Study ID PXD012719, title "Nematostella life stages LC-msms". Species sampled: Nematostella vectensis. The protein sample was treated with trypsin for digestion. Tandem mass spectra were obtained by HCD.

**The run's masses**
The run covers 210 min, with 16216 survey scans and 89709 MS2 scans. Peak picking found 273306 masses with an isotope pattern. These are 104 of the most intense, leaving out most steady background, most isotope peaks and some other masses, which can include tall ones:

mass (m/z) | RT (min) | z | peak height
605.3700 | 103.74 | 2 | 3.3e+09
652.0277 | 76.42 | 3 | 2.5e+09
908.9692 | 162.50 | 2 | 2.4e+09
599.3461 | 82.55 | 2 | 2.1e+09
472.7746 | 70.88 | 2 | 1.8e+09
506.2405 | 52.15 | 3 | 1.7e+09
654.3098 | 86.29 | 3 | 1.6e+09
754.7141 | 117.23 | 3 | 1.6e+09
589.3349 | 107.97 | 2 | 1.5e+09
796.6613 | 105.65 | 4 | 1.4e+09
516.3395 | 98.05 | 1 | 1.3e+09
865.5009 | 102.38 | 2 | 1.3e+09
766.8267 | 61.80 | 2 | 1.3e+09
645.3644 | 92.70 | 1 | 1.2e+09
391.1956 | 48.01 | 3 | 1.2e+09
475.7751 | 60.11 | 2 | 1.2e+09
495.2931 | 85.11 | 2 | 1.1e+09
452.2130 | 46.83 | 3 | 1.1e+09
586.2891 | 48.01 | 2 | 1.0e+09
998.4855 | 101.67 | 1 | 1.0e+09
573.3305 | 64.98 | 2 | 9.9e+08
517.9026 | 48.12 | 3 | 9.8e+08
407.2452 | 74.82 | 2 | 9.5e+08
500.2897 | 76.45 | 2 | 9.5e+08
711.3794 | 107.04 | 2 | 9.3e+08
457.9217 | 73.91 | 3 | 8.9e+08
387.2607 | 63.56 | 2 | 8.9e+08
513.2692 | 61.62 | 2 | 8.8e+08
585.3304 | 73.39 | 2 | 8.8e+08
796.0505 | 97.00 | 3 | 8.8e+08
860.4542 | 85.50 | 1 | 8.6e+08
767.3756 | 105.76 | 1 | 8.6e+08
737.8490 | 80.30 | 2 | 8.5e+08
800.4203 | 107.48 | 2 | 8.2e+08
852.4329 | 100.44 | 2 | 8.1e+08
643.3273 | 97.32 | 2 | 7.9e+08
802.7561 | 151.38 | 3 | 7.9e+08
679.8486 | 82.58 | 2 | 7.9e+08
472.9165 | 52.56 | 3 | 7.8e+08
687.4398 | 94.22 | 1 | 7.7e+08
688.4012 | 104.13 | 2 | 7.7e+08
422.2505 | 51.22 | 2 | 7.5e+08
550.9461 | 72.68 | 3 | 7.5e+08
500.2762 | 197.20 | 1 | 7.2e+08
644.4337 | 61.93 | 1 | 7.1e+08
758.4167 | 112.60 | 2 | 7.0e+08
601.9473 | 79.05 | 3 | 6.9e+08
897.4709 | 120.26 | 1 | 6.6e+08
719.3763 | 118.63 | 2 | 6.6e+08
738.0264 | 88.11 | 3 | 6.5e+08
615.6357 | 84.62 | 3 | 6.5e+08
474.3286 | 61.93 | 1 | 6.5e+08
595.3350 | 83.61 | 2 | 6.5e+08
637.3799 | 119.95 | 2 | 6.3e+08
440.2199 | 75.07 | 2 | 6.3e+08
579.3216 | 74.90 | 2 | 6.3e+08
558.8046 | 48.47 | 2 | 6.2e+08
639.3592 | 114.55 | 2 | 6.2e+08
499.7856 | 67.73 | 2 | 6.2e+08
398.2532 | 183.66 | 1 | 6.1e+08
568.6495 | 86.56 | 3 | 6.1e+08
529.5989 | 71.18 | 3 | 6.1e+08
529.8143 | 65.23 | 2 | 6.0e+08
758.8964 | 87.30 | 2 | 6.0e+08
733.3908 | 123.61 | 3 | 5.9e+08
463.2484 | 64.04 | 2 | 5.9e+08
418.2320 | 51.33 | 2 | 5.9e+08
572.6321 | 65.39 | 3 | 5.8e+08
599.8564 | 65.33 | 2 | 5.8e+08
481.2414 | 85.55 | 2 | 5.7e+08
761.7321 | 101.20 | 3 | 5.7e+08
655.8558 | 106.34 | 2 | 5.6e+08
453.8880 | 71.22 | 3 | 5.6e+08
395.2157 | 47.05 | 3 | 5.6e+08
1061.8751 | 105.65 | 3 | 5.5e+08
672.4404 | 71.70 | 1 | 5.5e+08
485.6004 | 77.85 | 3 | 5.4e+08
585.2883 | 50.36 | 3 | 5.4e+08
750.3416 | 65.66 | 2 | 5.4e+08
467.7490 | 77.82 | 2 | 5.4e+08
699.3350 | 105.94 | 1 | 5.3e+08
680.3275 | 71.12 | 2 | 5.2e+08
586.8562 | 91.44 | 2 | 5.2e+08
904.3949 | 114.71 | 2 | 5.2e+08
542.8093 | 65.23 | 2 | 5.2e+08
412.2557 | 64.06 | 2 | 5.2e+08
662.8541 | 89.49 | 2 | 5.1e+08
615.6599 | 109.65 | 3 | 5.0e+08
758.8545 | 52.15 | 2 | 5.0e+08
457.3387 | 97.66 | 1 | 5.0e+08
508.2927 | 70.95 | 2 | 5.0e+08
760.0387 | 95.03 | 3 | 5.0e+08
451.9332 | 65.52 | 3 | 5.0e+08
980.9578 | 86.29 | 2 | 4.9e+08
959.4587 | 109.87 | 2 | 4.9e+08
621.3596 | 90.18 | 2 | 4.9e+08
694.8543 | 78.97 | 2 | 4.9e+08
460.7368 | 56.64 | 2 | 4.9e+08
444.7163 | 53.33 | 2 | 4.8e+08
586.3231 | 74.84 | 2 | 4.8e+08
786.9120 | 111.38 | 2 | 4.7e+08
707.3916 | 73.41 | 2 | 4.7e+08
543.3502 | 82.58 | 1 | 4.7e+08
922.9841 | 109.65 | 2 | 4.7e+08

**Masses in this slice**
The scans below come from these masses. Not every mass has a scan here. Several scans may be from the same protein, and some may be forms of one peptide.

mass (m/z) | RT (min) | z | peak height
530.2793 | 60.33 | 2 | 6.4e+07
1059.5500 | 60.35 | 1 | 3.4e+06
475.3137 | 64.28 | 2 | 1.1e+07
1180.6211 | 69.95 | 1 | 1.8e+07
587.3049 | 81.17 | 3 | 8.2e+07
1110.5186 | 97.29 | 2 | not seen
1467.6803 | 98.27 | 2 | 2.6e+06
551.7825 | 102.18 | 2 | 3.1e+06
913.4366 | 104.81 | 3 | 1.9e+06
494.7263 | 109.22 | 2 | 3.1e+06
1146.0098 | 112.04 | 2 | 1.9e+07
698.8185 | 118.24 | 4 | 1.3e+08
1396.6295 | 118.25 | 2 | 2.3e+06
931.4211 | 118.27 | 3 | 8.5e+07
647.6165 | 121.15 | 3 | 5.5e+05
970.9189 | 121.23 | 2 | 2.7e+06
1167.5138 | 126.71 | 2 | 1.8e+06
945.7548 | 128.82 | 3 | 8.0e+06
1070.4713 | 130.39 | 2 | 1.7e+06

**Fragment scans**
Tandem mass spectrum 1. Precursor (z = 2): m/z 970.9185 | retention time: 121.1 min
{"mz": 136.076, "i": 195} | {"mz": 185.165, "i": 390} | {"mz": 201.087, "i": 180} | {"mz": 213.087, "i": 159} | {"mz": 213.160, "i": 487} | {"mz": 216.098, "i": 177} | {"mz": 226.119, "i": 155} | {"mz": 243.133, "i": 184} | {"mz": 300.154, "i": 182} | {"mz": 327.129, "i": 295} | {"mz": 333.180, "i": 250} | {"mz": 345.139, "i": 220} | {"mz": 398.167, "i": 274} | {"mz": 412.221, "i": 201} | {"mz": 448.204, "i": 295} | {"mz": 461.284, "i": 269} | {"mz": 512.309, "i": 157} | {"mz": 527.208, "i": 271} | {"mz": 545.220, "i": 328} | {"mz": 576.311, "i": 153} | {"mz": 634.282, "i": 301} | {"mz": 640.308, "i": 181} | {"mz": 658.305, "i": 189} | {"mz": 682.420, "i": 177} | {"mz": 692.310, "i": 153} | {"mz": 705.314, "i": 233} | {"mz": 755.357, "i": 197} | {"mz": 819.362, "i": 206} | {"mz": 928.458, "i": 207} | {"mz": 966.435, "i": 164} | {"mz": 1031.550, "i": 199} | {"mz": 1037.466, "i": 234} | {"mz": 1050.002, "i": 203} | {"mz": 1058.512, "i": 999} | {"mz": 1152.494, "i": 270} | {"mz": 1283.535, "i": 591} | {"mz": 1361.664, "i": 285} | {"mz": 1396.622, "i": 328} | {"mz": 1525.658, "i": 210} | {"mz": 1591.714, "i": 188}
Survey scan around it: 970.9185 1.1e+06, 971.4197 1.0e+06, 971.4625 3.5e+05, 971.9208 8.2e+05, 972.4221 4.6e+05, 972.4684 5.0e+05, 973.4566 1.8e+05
Leading candidate: AGSEAEIMDAFNAWDKEG, firm, 99%
Peak identities: y11 (1283.535); b6 (545.220); y12 (1396.622); y5 (634.282); b4-H2O (327.129); y4 (448.204); b5-H2O (398.167); b6-H2O (527.208); y10 (1152.494); y3 (333.180); y9 (1037.466); y6 (705.314); b4 (345.139); y13 (1525.658); y7 (819.362); b7 (658.305); int EI (243.133); int EA (201.087); b3 (216.098); y8 (966.435)

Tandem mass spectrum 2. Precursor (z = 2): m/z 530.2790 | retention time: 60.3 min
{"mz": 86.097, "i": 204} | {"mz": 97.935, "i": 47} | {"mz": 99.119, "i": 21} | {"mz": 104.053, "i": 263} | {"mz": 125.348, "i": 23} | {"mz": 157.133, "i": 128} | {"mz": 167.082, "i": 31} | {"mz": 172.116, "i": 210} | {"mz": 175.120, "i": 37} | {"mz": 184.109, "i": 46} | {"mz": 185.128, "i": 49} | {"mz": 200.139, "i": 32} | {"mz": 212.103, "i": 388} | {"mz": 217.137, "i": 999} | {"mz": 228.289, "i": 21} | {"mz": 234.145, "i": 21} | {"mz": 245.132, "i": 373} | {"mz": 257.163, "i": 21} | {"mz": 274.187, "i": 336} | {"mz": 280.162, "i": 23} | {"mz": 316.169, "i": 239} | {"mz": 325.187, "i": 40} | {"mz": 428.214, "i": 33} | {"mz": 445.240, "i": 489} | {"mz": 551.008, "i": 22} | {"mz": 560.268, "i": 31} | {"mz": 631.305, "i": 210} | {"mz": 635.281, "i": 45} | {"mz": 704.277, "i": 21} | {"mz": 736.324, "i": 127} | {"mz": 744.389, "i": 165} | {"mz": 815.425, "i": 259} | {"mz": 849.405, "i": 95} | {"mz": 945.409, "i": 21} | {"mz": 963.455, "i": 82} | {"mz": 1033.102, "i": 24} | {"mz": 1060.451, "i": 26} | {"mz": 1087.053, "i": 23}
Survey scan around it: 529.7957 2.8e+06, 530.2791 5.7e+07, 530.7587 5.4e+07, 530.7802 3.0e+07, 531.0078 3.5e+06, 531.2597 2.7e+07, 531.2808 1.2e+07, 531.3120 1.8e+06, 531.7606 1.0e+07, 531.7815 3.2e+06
Leading candidate: MLAIADPNSK, firm, 99%
Peak identities: a2 (217.137); y4 (445.240); int PN (212.103); b2 (245.132); imm(M) (104.053); y8 (815.425); b3 (316.169); y6 (631.305); imm(L/I) (86.097); y7 (744.389); int LA-CO (157.133); int LA (185.128); int PN-CO (184.109); y4-NH3 (428.214); y5 (560.268); y2 (234.145)

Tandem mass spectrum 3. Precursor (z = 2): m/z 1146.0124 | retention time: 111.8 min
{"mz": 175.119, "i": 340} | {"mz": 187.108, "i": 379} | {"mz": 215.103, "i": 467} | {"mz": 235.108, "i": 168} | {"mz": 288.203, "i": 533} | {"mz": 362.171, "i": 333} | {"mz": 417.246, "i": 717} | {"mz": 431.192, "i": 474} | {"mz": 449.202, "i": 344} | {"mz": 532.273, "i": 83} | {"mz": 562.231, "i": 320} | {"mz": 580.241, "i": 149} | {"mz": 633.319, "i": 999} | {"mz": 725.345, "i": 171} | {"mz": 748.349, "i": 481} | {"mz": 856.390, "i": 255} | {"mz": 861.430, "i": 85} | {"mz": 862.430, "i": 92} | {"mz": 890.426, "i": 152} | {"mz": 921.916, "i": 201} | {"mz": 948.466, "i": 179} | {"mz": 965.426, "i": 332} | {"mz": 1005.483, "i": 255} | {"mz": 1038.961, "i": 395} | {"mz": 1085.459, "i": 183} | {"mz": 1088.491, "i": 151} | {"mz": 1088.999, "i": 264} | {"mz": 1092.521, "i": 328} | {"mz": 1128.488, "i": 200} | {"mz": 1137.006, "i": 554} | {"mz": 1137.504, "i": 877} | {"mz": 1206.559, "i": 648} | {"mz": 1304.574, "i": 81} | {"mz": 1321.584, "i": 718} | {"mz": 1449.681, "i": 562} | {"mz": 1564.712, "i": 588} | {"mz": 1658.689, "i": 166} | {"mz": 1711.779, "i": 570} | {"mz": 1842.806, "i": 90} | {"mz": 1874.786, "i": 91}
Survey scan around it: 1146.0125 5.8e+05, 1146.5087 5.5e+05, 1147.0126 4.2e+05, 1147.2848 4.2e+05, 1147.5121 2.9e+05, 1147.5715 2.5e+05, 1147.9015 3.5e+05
Leading candidate: DVFSMFDKDNSGSIDTDELR, firm, 99%
Peak identities: y5 (633.319); p-NH3++ (1137.504); y12 (1321.584); y3 (417.246); y11 (1206.559); y14 (1564.712); y15 (1711.779); y13 (1449.681); p-H2O++ (1137.006); y2 (288.203); y6 (748.349); b4-H2O (431.192); b2 (215.103); y18++ (1038.961); a2 (187.108); b4 (449.202); y1 (175.119); b3 (362.171); y17++ (965.426); y10 (1092.521); b5-H2O (562.231); y19++ isotope (1088.999); y9 (1005.483); y15++ (856.390); y16++ (921.916); b9 (1085.459); y8 (948.466); y13++ (725.345); int FS (235.108); b15 (1658.689); y19++ (1088.491); b5 (580.241); y7 isotope (862.430); b17 (1874.786); y16 (1842.806); y7 (861.430); y4 (532.273)

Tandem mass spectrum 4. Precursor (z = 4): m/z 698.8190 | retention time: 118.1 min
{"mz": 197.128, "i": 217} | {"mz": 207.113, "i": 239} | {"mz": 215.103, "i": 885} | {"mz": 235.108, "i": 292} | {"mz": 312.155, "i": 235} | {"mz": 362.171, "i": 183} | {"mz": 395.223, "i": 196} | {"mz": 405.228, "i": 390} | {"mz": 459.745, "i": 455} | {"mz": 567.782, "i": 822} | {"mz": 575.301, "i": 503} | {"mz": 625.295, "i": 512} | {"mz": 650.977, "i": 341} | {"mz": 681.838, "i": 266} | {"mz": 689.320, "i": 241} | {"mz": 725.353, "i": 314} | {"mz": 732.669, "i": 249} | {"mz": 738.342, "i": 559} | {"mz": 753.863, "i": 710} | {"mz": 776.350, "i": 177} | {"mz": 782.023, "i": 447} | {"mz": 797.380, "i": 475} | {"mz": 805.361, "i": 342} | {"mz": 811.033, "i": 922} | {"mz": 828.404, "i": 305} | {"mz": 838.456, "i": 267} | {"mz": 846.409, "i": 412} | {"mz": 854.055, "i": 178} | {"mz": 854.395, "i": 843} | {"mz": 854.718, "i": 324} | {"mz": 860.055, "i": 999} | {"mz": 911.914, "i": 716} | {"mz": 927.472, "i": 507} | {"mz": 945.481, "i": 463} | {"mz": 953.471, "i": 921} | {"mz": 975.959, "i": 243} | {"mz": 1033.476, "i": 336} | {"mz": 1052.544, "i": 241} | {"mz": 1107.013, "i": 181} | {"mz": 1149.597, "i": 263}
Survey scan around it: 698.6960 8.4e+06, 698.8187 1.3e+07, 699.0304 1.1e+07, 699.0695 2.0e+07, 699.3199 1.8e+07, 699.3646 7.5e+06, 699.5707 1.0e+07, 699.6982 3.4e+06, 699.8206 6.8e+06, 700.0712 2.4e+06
Compared with scan 3, the neutral mass is about 501.24 Da heavier. The peaks in common include scan 3's b2 and b3. Shifted by that mass, divided by the ion's charge: that scan's y13++ to 975.959 (y17++ here), y15++ to 1107.013 (y19++ here).
Leading candidate: DVFSMFDKDNSGSIDTDELRDVMR, firm, 99%
Peak identities: y22+++ (860.055); y21+++ (811.033); b2 (215.103); y15++ (854.395); y9++ (567.782); y16++ (911.914); y13++ (753.863); y19+++ (738.342); y10++ (625.295); y14++ (797.380); y7++ (459.745); y20+++ (782.023); y3 (405.228); y17+++ (650.977); y18++ (1033.476); y12++ (725.353); int FS (235.108); y11++ (681.838); y17++ (975.959); y18+++ (689.320); int FS-CO (207.113); y6++ (395.223); b3 (362.171); y19++ (1107.013)
Probably co-isolated: FVLHFDSVPVDGSYWVVK/3 at m/z 698.70, with b7 (846.409); b8 (945.481); y8 (953.471); y9 (1052.544); y10 (1149.597)

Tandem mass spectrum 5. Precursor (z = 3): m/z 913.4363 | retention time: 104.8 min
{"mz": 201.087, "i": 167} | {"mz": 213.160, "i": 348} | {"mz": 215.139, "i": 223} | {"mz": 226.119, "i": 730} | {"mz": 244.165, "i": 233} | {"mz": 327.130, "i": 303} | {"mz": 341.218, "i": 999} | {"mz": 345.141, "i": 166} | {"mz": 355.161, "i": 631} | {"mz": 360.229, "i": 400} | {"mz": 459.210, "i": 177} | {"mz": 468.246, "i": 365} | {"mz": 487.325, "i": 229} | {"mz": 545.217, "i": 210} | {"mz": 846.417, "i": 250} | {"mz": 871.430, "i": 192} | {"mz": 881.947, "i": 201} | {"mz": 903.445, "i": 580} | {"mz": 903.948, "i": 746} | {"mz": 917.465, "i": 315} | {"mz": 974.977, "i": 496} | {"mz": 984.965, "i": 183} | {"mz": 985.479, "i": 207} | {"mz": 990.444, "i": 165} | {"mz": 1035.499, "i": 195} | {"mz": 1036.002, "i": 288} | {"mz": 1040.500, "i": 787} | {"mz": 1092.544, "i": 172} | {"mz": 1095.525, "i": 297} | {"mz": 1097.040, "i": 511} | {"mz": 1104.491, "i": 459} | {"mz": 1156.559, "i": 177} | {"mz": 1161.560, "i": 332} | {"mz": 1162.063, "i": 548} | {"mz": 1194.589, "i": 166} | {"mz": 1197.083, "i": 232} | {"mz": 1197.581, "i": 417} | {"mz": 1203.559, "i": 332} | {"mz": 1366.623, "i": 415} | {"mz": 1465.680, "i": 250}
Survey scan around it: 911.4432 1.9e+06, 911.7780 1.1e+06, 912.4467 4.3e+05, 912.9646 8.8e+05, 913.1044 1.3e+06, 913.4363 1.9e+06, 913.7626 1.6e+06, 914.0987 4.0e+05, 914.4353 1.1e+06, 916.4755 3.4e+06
Leading candidate: AGSEAEIMDAFNAWDKEGRGDIQVK at M+1, good, 90%
Peak identities: int IQV (341.218); y18++ (1040.500); y20++ isotope (1162.063); y19++ (1097.040); y17++ (974.977); y21++ isotope (1197.581); y20++ (1161.560); y16++ (917.465); b4-H2O (327.130); y4++ (244.165); y21++ (1197.083); y4 (487.325); b6 (545.217); y15++ (881.947); b4 (345.141)

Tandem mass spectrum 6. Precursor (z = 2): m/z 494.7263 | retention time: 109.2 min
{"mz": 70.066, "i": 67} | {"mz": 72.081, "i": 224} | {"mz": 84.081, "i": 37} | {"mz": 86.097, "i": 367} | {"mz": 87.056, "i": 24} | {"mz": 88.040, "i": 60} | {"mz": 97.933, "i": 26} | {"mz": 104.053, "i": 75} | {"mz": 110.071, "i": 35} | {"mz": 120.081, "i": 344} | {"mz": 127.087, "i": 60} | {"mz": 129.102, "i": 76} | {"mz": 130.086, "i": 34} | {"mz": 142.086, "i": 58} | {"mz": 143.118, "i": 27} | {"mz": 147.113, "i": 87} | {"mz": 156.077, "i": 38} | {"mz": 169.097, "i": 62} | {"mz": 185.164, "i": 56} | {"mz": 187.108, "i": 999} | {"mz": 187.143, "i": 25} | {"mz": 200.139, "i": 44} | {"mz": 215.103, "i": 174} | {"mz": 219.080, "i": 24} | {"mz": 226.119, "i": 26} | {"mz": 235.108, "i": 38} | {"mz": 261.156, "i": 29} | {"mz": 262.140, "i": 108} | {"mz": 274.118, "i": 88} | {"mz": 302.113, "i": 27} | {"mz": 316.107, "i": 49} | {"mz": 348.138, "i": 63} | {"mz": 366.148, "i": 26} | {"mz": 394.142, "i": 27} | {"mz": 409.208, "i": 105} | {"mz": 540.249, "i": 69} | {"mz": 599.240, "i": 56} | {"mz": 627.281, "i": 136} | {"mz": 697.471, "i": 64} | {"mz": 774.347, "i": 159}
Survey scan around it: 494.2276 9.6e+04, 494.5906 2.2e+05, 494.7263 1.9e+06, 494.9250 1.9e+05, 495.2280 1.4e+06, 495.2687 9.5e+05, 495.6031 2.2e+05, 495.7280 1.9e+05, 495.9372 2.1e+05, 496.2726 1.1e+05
Relative to scan 3, the neutral mass is about 1302.57 Da lighter. Shared peaks include that scan's b2. Moved by the same mass: scan 3's y13 to 147.113 (y1 here), y14 to 262.140 (y2 here), y15 to 409.208 (y3 here).
Leading candidate: DVFSMFDK, firm, 99%
Peak identities: a2 (187.108); imm(F) (120.081); imm(V) (72.081); b2 (215.103); y6 (774.347); y5 (627.281); y2 (262.140); y3 (409.208); y1 (147.113); y1-H2O (129.102); imm(M) (104.053); y4 (540.249); int FSM-H2O (348.138); a1 (88.040); int FS (235.108); imm(K-NH3) (84.081); y1-NH3 (130.086); int MFD (394.142); int FSM (366.148); int SM (219.080)

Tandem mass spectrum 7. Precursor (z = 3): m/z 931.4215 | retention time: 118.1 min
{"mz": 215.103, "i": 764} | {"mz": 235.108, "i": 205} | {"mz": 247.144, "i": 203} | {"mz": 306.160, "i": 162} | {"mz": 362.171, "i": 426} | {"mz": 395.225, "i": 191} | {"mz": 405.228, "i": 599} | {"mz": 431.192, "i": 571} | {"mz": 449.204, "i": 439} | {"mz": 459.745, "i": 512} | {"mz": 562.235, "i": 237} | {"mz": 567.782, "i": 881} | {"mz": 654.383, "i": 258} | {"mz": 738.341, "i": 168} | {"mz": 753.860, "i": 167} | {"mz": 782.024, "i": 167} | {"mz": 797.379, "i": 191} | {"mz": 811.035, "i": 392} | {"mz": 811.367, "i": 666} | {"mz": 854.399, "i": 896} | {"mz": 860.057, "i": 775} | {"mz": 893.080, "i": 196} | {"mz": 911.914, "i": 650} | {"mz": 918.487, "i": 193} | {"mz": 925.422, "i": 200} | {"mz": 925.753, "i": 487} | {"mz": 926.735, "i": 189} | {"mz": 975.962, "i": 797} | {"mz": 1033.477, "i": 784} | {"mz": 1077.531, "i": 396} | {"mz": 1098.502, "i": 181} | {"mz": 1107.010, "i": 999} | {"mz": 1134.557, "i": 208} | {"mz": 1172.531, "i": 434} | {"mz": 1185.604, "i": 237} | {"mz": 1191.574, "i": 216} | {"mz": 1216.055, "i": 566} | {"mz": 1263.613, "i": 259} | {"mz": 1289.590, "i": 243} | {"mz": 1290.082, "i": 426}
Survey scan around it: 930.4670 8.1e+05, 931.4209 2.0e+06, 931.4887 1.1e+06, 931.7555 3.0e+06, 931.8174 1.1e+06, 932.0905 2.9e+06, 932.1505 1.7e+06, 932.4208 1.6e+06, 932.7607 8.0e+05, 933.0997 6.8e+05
The same neutral mass as scan 4, in a different charge state and at about the same time. The peaks in common include scan 4's y14++, y15++, y16++, y17++, y18++, y19++, y21+++ and y22+++.
Leading candidate: DVFSMFDKDNSGSIDTDELRDVMR, firm, 99%
Peak identities: y19++ (1107.010); y15++ (854.399); y9++ (567.782); y17++ (975.962); y18++ (1033.477); y22+++ (860.057); b2 (215.103); y21+++ isotope (811.367); y16++ (911.914); y3 (405.228); b4-H2O (431.192); y21++ (1216.055); y7++ (459.745); p-NH3+++ (925.753); b4 (449.204); y20++ (1172.531); y22++ isotope (1290.082); b3 (362.171); y21+++ (811.035); y22++ (1289.590); b5-H2O (562.235); y9 (1134.557); int FS (235.108); int VF (247.144); p-H2O+++ (925.422); y23+++ (893.080); y7 (918.487); y6++ (395.225); y14++ (797.379); y19-NH3++ (1098.502); y13++ (753.860); y2 (306.160)

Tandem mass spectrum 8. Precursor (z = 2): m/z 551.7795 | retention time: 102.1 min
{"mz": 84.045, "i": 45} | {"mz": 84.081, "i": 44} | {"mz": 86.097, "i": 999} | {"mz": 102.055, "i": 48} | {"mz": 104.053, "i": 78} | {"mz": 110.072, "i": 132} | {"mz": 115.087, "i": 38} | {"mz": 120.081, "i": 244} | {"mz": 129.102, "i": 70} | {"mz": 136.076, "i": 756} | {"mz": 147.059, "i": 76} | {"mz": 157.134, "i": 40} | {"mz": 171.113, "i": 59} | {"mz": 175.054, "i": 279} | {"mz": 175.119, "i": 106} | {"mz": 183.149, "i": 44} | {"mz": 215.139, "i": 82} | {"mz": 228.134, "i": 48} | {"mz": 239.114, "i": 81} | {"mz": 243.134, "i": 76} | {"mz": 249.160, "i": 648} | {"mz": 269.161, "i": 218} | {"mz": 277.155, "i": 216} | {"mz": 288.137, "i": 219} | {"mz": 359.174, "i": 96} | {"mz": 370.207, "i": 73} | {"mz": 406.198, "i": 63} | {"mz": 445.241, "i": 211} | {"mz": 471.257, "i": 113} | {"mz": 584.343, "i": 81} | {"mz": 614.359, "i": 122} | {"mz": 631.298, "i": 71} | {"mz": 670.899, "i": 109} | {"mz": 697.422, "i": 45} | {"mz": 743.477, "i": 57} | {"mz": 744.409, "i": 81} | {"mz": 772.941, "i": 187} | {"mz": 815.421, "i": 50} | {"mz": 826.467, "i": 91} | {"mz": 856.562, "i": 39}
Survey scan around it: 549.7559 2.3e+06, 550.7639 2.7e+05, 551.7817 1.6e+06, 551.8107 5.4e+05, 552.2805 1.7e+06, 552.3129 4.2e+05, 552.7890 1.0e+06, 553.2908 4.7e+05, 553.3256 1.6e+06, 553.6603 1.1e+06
Against scan 2, the neutral mass is about 43.00 Da heavier. Shared peaks include scan 2's y4, y6 and y8. Shifted by that mass: scan 2's b2 to 288.137, b3 to 359.174.
Leading candidate: [Carbamyl]-MLAIADPNSK, good, 90%
Peak identities: imm(L/I) (86.097); b1 (175.054); b2 (288.137); y4 (445.241); b3 (359.174); imm(M) (104.053); a1 (147.059); y6 (631.298); y1-H2O (129.102); y8 (815.421); imm(K-NH3) (84.081)

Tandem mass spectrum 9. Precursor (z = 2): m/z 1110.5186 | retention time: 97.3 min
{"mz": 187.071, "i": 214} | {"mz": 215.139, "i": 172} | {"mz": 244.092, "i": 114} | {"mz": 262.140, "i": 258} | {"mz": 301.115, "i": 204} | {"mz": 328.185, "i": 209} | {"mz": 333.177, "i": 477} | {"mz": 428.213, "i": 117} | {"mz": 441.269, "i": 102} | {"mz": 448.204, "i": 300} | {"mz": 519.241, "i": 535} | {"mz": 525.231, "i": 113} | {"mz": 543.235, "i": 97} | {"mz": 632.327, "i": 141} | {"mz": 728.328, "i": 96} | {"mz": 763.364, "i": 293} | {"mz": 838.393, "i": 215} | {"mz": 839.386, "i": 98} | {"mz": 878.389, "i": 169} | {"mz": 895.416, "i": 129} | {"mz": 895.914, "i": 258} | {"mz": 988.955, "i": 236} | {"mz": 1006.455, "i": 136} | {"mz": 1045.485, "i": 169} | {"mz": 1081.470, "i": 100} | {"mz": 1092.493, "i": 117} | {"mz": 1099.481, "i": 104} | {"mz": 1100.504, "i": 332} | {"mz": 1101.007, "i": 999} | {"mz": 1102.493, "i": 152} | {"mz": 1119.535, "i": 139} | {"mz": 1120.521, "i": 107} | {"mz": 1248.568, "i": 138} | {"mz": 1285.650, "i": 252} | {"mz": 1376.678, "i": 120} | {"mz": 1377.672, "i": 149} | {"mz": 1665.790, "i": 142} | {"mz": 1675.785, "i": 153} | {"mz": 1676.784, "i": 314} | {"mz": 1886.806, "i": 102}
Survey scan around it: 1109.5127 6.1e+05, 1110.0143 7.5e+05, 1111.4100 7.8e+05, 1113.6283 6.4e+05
Leading candidate: ELGENPSDKEIQDMIADADK at M+2, firm, 99%
Peak identities: p-NH3++ (1101.007); y5 (519.241); y3 (333.177); p-H2O++ (1100.504); y15 isotope (1676.784); y4 (448.204); y7 (763.364); y16++ isotope (895.914); y2 (262.140); y15++ (838.393); int GE (187.071); int GEN (301.115); a2 (215.139); y8 (878.389); y15 (1675.785); y10-NH3 (1102.493); y12 isotope (1377.672); y6 (632.327); y10 (1119.535); y11 (1248.568); y9 (1006.455); y16++ (895.416); y12 (1376.678); int PSDK (428.213); int EN (244.092); b5-H2O (525.231); b10 (1099.481); b10-H2O (1081.470); b5 (543.235); b13++ (728.328)

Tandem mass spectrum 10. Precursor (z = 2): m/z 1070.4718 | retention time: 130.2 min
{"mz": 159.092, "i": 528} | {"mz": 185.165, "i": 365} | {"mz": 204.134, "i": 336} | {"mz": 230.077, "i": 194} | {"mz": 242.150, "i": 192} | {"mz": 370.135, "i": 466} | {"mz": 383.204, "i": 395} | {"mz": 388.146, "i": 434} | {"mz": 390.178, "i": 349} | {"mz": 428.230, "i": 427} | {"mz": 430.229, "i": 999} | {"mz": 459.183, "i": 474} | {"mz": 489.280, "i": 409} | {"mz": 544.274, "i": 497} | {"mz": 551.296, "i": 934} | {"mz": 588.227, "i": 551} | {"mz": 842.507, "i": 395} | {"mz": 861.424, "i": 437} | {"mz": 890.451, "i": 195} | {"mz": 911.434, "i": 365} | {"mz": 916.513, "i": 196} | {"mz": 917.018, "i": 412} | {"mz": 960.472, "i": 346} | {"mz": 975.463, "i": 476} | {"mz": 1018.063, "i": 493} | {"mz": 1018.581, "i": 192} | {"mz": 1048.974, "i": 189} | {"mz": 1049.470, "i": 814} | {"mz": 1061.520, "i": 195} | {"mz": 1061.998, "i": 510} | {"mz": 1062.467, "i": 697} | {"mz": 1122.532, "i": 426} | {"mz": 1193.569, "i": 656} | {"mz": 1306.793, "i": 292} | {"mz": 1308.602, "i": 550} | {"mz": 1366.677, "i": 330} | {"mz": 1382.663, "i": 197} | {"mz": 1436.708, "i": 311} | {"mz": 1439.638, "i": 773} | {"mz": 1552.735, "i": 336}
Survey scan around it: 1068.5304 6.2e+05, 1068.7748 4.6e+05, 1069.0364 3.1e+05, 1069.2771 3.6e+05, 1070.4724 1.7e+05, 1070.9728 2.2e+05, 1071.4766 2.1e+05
Leading candidate: [Carbamyl]-AGSEAEIMDAFNAWDKEGR, fair, 80%; alternatively something unlisted, speculative, 20%
Peak identities: y12 (1439.638); y10 (1193.569); b6 (588.227); y11 (1308.602); imm(W) (159.092); y8 (975.463); b5 (459.183); b4-H2O (370.135); y7 (861.424); b4 (388.146); y9 (1122.532); y4 (489.280); y13 (1552.735)

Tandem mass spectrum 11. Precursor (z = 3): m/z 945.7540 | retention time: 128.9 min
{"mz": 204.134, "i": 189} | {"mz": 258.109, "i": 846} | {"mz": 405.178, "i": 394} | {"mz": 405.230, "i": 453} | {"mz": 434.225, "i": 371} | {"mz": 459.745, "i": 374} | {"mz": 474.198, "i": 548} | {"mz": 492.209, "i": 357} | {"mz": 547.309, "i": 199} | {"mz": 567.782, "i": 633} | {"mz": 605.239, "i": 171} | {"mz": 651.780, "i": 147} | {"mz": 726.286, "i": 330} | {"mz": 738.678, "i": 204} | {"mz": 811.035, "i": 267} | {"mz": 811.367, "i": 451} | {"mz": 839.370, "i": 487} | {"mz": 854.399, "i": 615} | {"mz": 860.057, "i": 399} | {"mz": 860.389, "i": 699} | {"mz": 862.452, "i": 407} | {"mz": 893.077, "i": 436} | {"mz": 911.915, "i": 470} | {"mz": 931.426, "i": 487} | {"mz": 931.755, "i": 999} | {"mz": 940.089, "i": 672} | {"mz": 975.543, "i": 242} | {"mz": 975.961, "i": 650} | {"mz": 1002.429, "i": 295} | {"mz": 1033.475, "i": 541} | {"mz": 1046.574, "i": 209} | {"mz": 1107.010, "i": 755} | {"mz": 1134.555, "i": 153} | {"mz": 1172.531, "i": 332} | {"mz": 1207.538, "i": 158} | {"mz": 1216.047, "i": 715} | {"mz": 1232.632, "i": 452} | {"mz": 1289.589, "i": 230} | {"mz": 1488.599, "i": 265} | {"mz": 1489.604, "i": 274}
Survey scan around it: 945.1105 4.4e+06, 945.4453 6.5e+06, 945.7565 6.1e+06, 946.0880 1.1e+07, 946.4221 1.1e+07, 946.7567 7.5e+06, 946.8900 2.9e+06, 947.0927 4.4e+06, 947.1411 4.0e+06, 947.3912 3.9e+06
Leading candidate: [Carbamyl]-DVFSMFDKDNSGSIDTDELRDVMR, tentative, 40%; alternatively something unlisted, tentative, 60%
Peak identities: b2 (258.109); y19++ (1107.010); y21++ (1216.047); y22+++ isotope (860.389); p-NH3+++ (940.089); y17++ (975.961); y9++ (567.782); y15++ (854.399); b4-H2O (474.198); y18++ (1033.475); y16++ (911.915); y3 (405.230); y21+++ isotope (811.367); y23+++ (893.077); y22+++ (860.057); b3 (405.178); y7++ (459.745); b4 (492.209); y20++ (1172.531); y21+++ (811.035); y22++ (1289.589); b5-H2O (605.239); y21-NH3++ (1207.538); y9 (1134.555)

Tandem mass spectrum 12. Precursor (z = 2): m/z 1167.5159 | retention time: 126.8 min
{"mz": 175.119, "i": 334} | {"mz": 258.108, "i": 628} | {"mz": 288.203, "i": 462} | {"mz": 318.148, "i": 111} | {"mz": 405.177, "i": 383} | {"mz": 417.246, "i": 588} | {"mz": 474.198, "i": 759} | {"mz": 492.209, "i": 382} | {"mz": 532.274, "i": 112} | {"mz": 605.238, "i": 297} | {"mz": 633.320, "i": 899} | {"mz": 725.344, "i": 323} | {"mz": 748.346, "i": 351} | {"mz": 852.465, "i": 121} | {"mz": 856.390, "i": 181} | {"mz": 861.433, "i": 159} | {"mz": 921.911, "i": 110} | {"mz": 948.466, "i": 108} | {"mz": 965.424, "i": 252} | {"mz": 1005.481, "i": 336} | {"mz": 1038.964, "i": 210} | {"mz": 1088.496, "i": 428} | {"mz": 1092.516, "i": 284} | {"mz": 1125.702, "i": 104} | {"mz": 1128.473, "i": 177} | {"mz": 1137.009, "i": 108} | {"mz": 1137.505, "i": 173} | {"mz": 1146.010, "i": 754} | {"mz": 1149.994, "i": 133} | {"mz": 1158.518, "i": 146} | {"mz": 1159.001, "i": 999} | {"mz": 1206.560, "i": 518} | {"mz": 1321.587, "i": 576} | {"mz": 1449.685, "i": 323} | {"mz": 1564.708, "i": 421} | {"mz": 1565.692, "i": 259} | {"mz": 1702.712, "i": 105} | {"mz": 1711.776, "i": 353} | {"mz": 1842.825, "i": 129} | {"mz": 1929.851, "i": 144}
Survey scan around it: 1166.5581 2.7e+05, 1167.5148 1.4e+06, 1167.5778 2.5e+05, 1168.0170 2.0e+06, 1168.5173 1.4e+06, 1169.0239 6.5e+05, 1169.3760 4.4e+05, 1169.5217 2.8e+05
Against scan 3, this peptide measures about 43.01 Da heavier. Recurring here: scan 3's y14, y15, y15++, y16, y16++, y17++, y18++ and y19++. Moved by the same mass: scan 3's b2 to 258.108, b3 to 405.177, b4 to 492.209, b9 to 1128.473.
Leading candidate: [Carbamyl]-DVFSMFDKDNSGSIDTDELR, good, 90%
Peak identities: p-NH3++ (1159.001); y5 (633.320); b4-H2O (474.198); b2 (258.108); y3 (417.246); y12 (1321.587); y11 (1206.560); y2 (288.203); y19++ (1088.496); y14 (1564.708); b3 (405.177); b4 (492.209); y15 (1711.776); y6 (748.346); y9 (1005.481); y1 (175.119); y13 (1449.685); y13++ (725.344); b5-H2O (605.238); y10 (1092.516); y17++ (965.424); y18++ (1038.964); y15++ (856.390); b9 (1128.473); y7 (861.433); p-H2O++ (1158.518); y17 (1929.851); y16 (1842.825); y4 (532.274); y16++ (921.911); y8 (948.466)

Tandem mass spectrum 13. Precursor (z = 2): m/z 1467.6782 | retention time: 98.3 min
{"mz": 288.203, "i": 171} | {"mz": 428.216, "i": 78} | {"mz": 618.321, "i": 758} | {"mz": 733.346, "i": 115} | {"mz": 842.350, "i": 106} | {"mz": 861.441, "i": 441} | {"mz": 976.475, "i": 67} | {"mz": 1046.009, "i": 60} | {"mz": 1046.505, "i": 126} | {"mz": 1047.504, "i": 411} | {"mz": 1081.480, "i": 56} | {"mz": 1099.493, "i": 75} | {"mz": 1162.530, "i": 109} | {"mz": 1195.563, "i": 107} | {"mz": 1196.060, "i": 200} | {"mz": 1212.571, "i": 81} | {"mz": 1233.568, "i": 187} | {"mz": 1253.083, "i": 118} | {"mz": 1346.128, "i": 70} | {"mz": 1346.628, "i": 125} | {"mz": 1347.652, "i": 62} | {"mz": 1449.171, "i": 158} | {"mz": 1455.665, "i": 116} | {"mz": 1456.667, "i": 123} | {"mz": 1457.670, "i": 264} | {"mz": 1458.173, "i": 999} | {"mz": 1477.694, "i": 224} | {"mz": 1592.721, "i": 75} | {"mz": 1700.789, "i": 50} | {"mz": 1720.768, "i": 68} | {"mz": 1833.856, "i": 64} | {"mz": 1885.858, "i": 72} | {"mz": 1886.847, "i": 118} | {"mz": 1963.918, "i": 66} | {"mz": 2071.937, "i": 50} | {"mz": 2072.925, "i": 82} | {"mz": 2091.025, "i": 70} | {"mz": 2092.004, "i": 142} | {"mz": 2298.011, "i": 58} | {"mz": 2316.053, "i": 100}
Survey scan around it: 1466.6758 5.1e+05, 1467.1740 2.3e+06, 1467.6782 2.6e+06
Leading candidate: ELGENPSDKEIQDMIADADKDGSGEIR at M+2, good, 95%
Peak identities: p-NH3++ (1458.173); y6 (618.321); y8 (861.441); y10 (1047.504); p-H2O++ (1457.670); y14 (1477.694); y22++ isotope (1196.060); y12 (1233.568); y2 (288.203); y19++ isotope (1046.505); b13 isotope (1456.667); b17 isotope (1886.847); b13 (1455.665); y7 (733.346); y11 (1162.530); y22++ (1195.563); b8 (842.350); b19 isotope (2072.925); b11 (1212.571); int PSDK (428.216); y15 (1592.721); b10 (1099.493); b17 (1885.858); y19 (2091.025); y16 (1720.768); y9 (976.475); y17 (1833.856); y19++ (1046.009); b21-NH3 (2298.011); b10-H2O (1081.480); b19 (2071.937)

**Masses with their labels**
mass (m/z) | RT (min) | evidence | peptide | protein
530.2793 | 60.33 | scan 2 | MLAIADPNSK | EF-hand domain-containing protein (A7SRU9)
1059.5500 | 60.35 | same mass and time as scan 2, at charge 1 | MLAIADPNSK | EF-hand domain-containing protein (A7SRU9)
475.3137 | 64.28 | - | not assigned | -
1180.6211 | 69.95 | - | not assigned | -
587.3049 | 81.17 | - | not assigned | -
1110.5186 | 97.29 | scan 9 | ELGENPSDKEIQDMIADADK at M+2 | EF-hand domain-containing protein (A7SRU9)
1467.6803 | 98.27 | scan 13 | ELGENPSDKEIQDMIADADKDGSGEIR at M+2 | EF-hand domain-containing protein (A7SRU9)
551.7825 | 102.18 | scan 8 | [Carbamyl]-MLAIADPNSK | EF-hand domain-containing protein (A7SRU9)
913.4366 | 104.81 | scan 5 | AGSEAEIMDAFNAWDKEGRGDIQVK at M+1 | EF-hand domain-containing protein (A7SRU9)
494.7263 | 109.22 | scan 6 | DVFSMFDK | EF-hand domain-containing protein (A7SRU9)
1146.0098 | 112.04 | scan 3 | DVFSMFDKDNSGSIDTDELR | EF-hand domain-containing protein (A7SRU9)
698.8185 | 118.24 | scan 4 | DVFSMFDKDNSGSIDTDELRDVMR | EF-hand domain-containing protein (A7SRU9)
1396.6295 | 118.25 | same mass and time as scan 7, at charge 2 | DVFSMFDKDNSGSIDTDELRDVMR | EF-hand domain-containing protein (A7SRU9)
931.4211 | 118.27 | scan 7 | DVFSMFDKDNSGSIDTDELRDVMR | EF-hand domain-containing protein (A7SRU9)
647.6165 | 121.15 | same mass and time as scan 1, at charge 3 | AGSEAEIMDAFNAWDKEG | EF-hand domain-containing protein (A7SRU9)
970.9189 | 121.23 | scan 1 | AGSEAEIMDAFNAWDKEG | EF-hand domain-containing protein (A7SRU9)
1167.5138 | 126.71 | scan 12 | [Carbamyl]-DVFSMFDKDNSGSIDTDELR | EF-hand domain-containing protein (A7SRU9)
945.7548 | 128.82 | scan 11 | [Carbamyl]-DVFSMFDKDNSGSIDTDELRDVMR (only a guess) | EF-hand domain-containing protein (A7SRU9), if the peptide is right
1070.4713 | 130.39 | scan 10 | [Carbamyl]-AGSEAEIMDAFNAWDKEGR (uncertain) | EF-hand domain-containing protein (A7SRU9), if the peptide is right

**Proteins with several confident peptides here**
- Scans 1, 2, 3, 4, 5, 6, 7, 8, 9, 12 and 13: 8 peptides of EF-hand domain-containing protein (NEMVEDRAFT_v1g247005, A7SRU9). These scans cover residues 11-61, 75-99 and 120-129 of its 142 residues. Scans 10 and 11 may belong here too.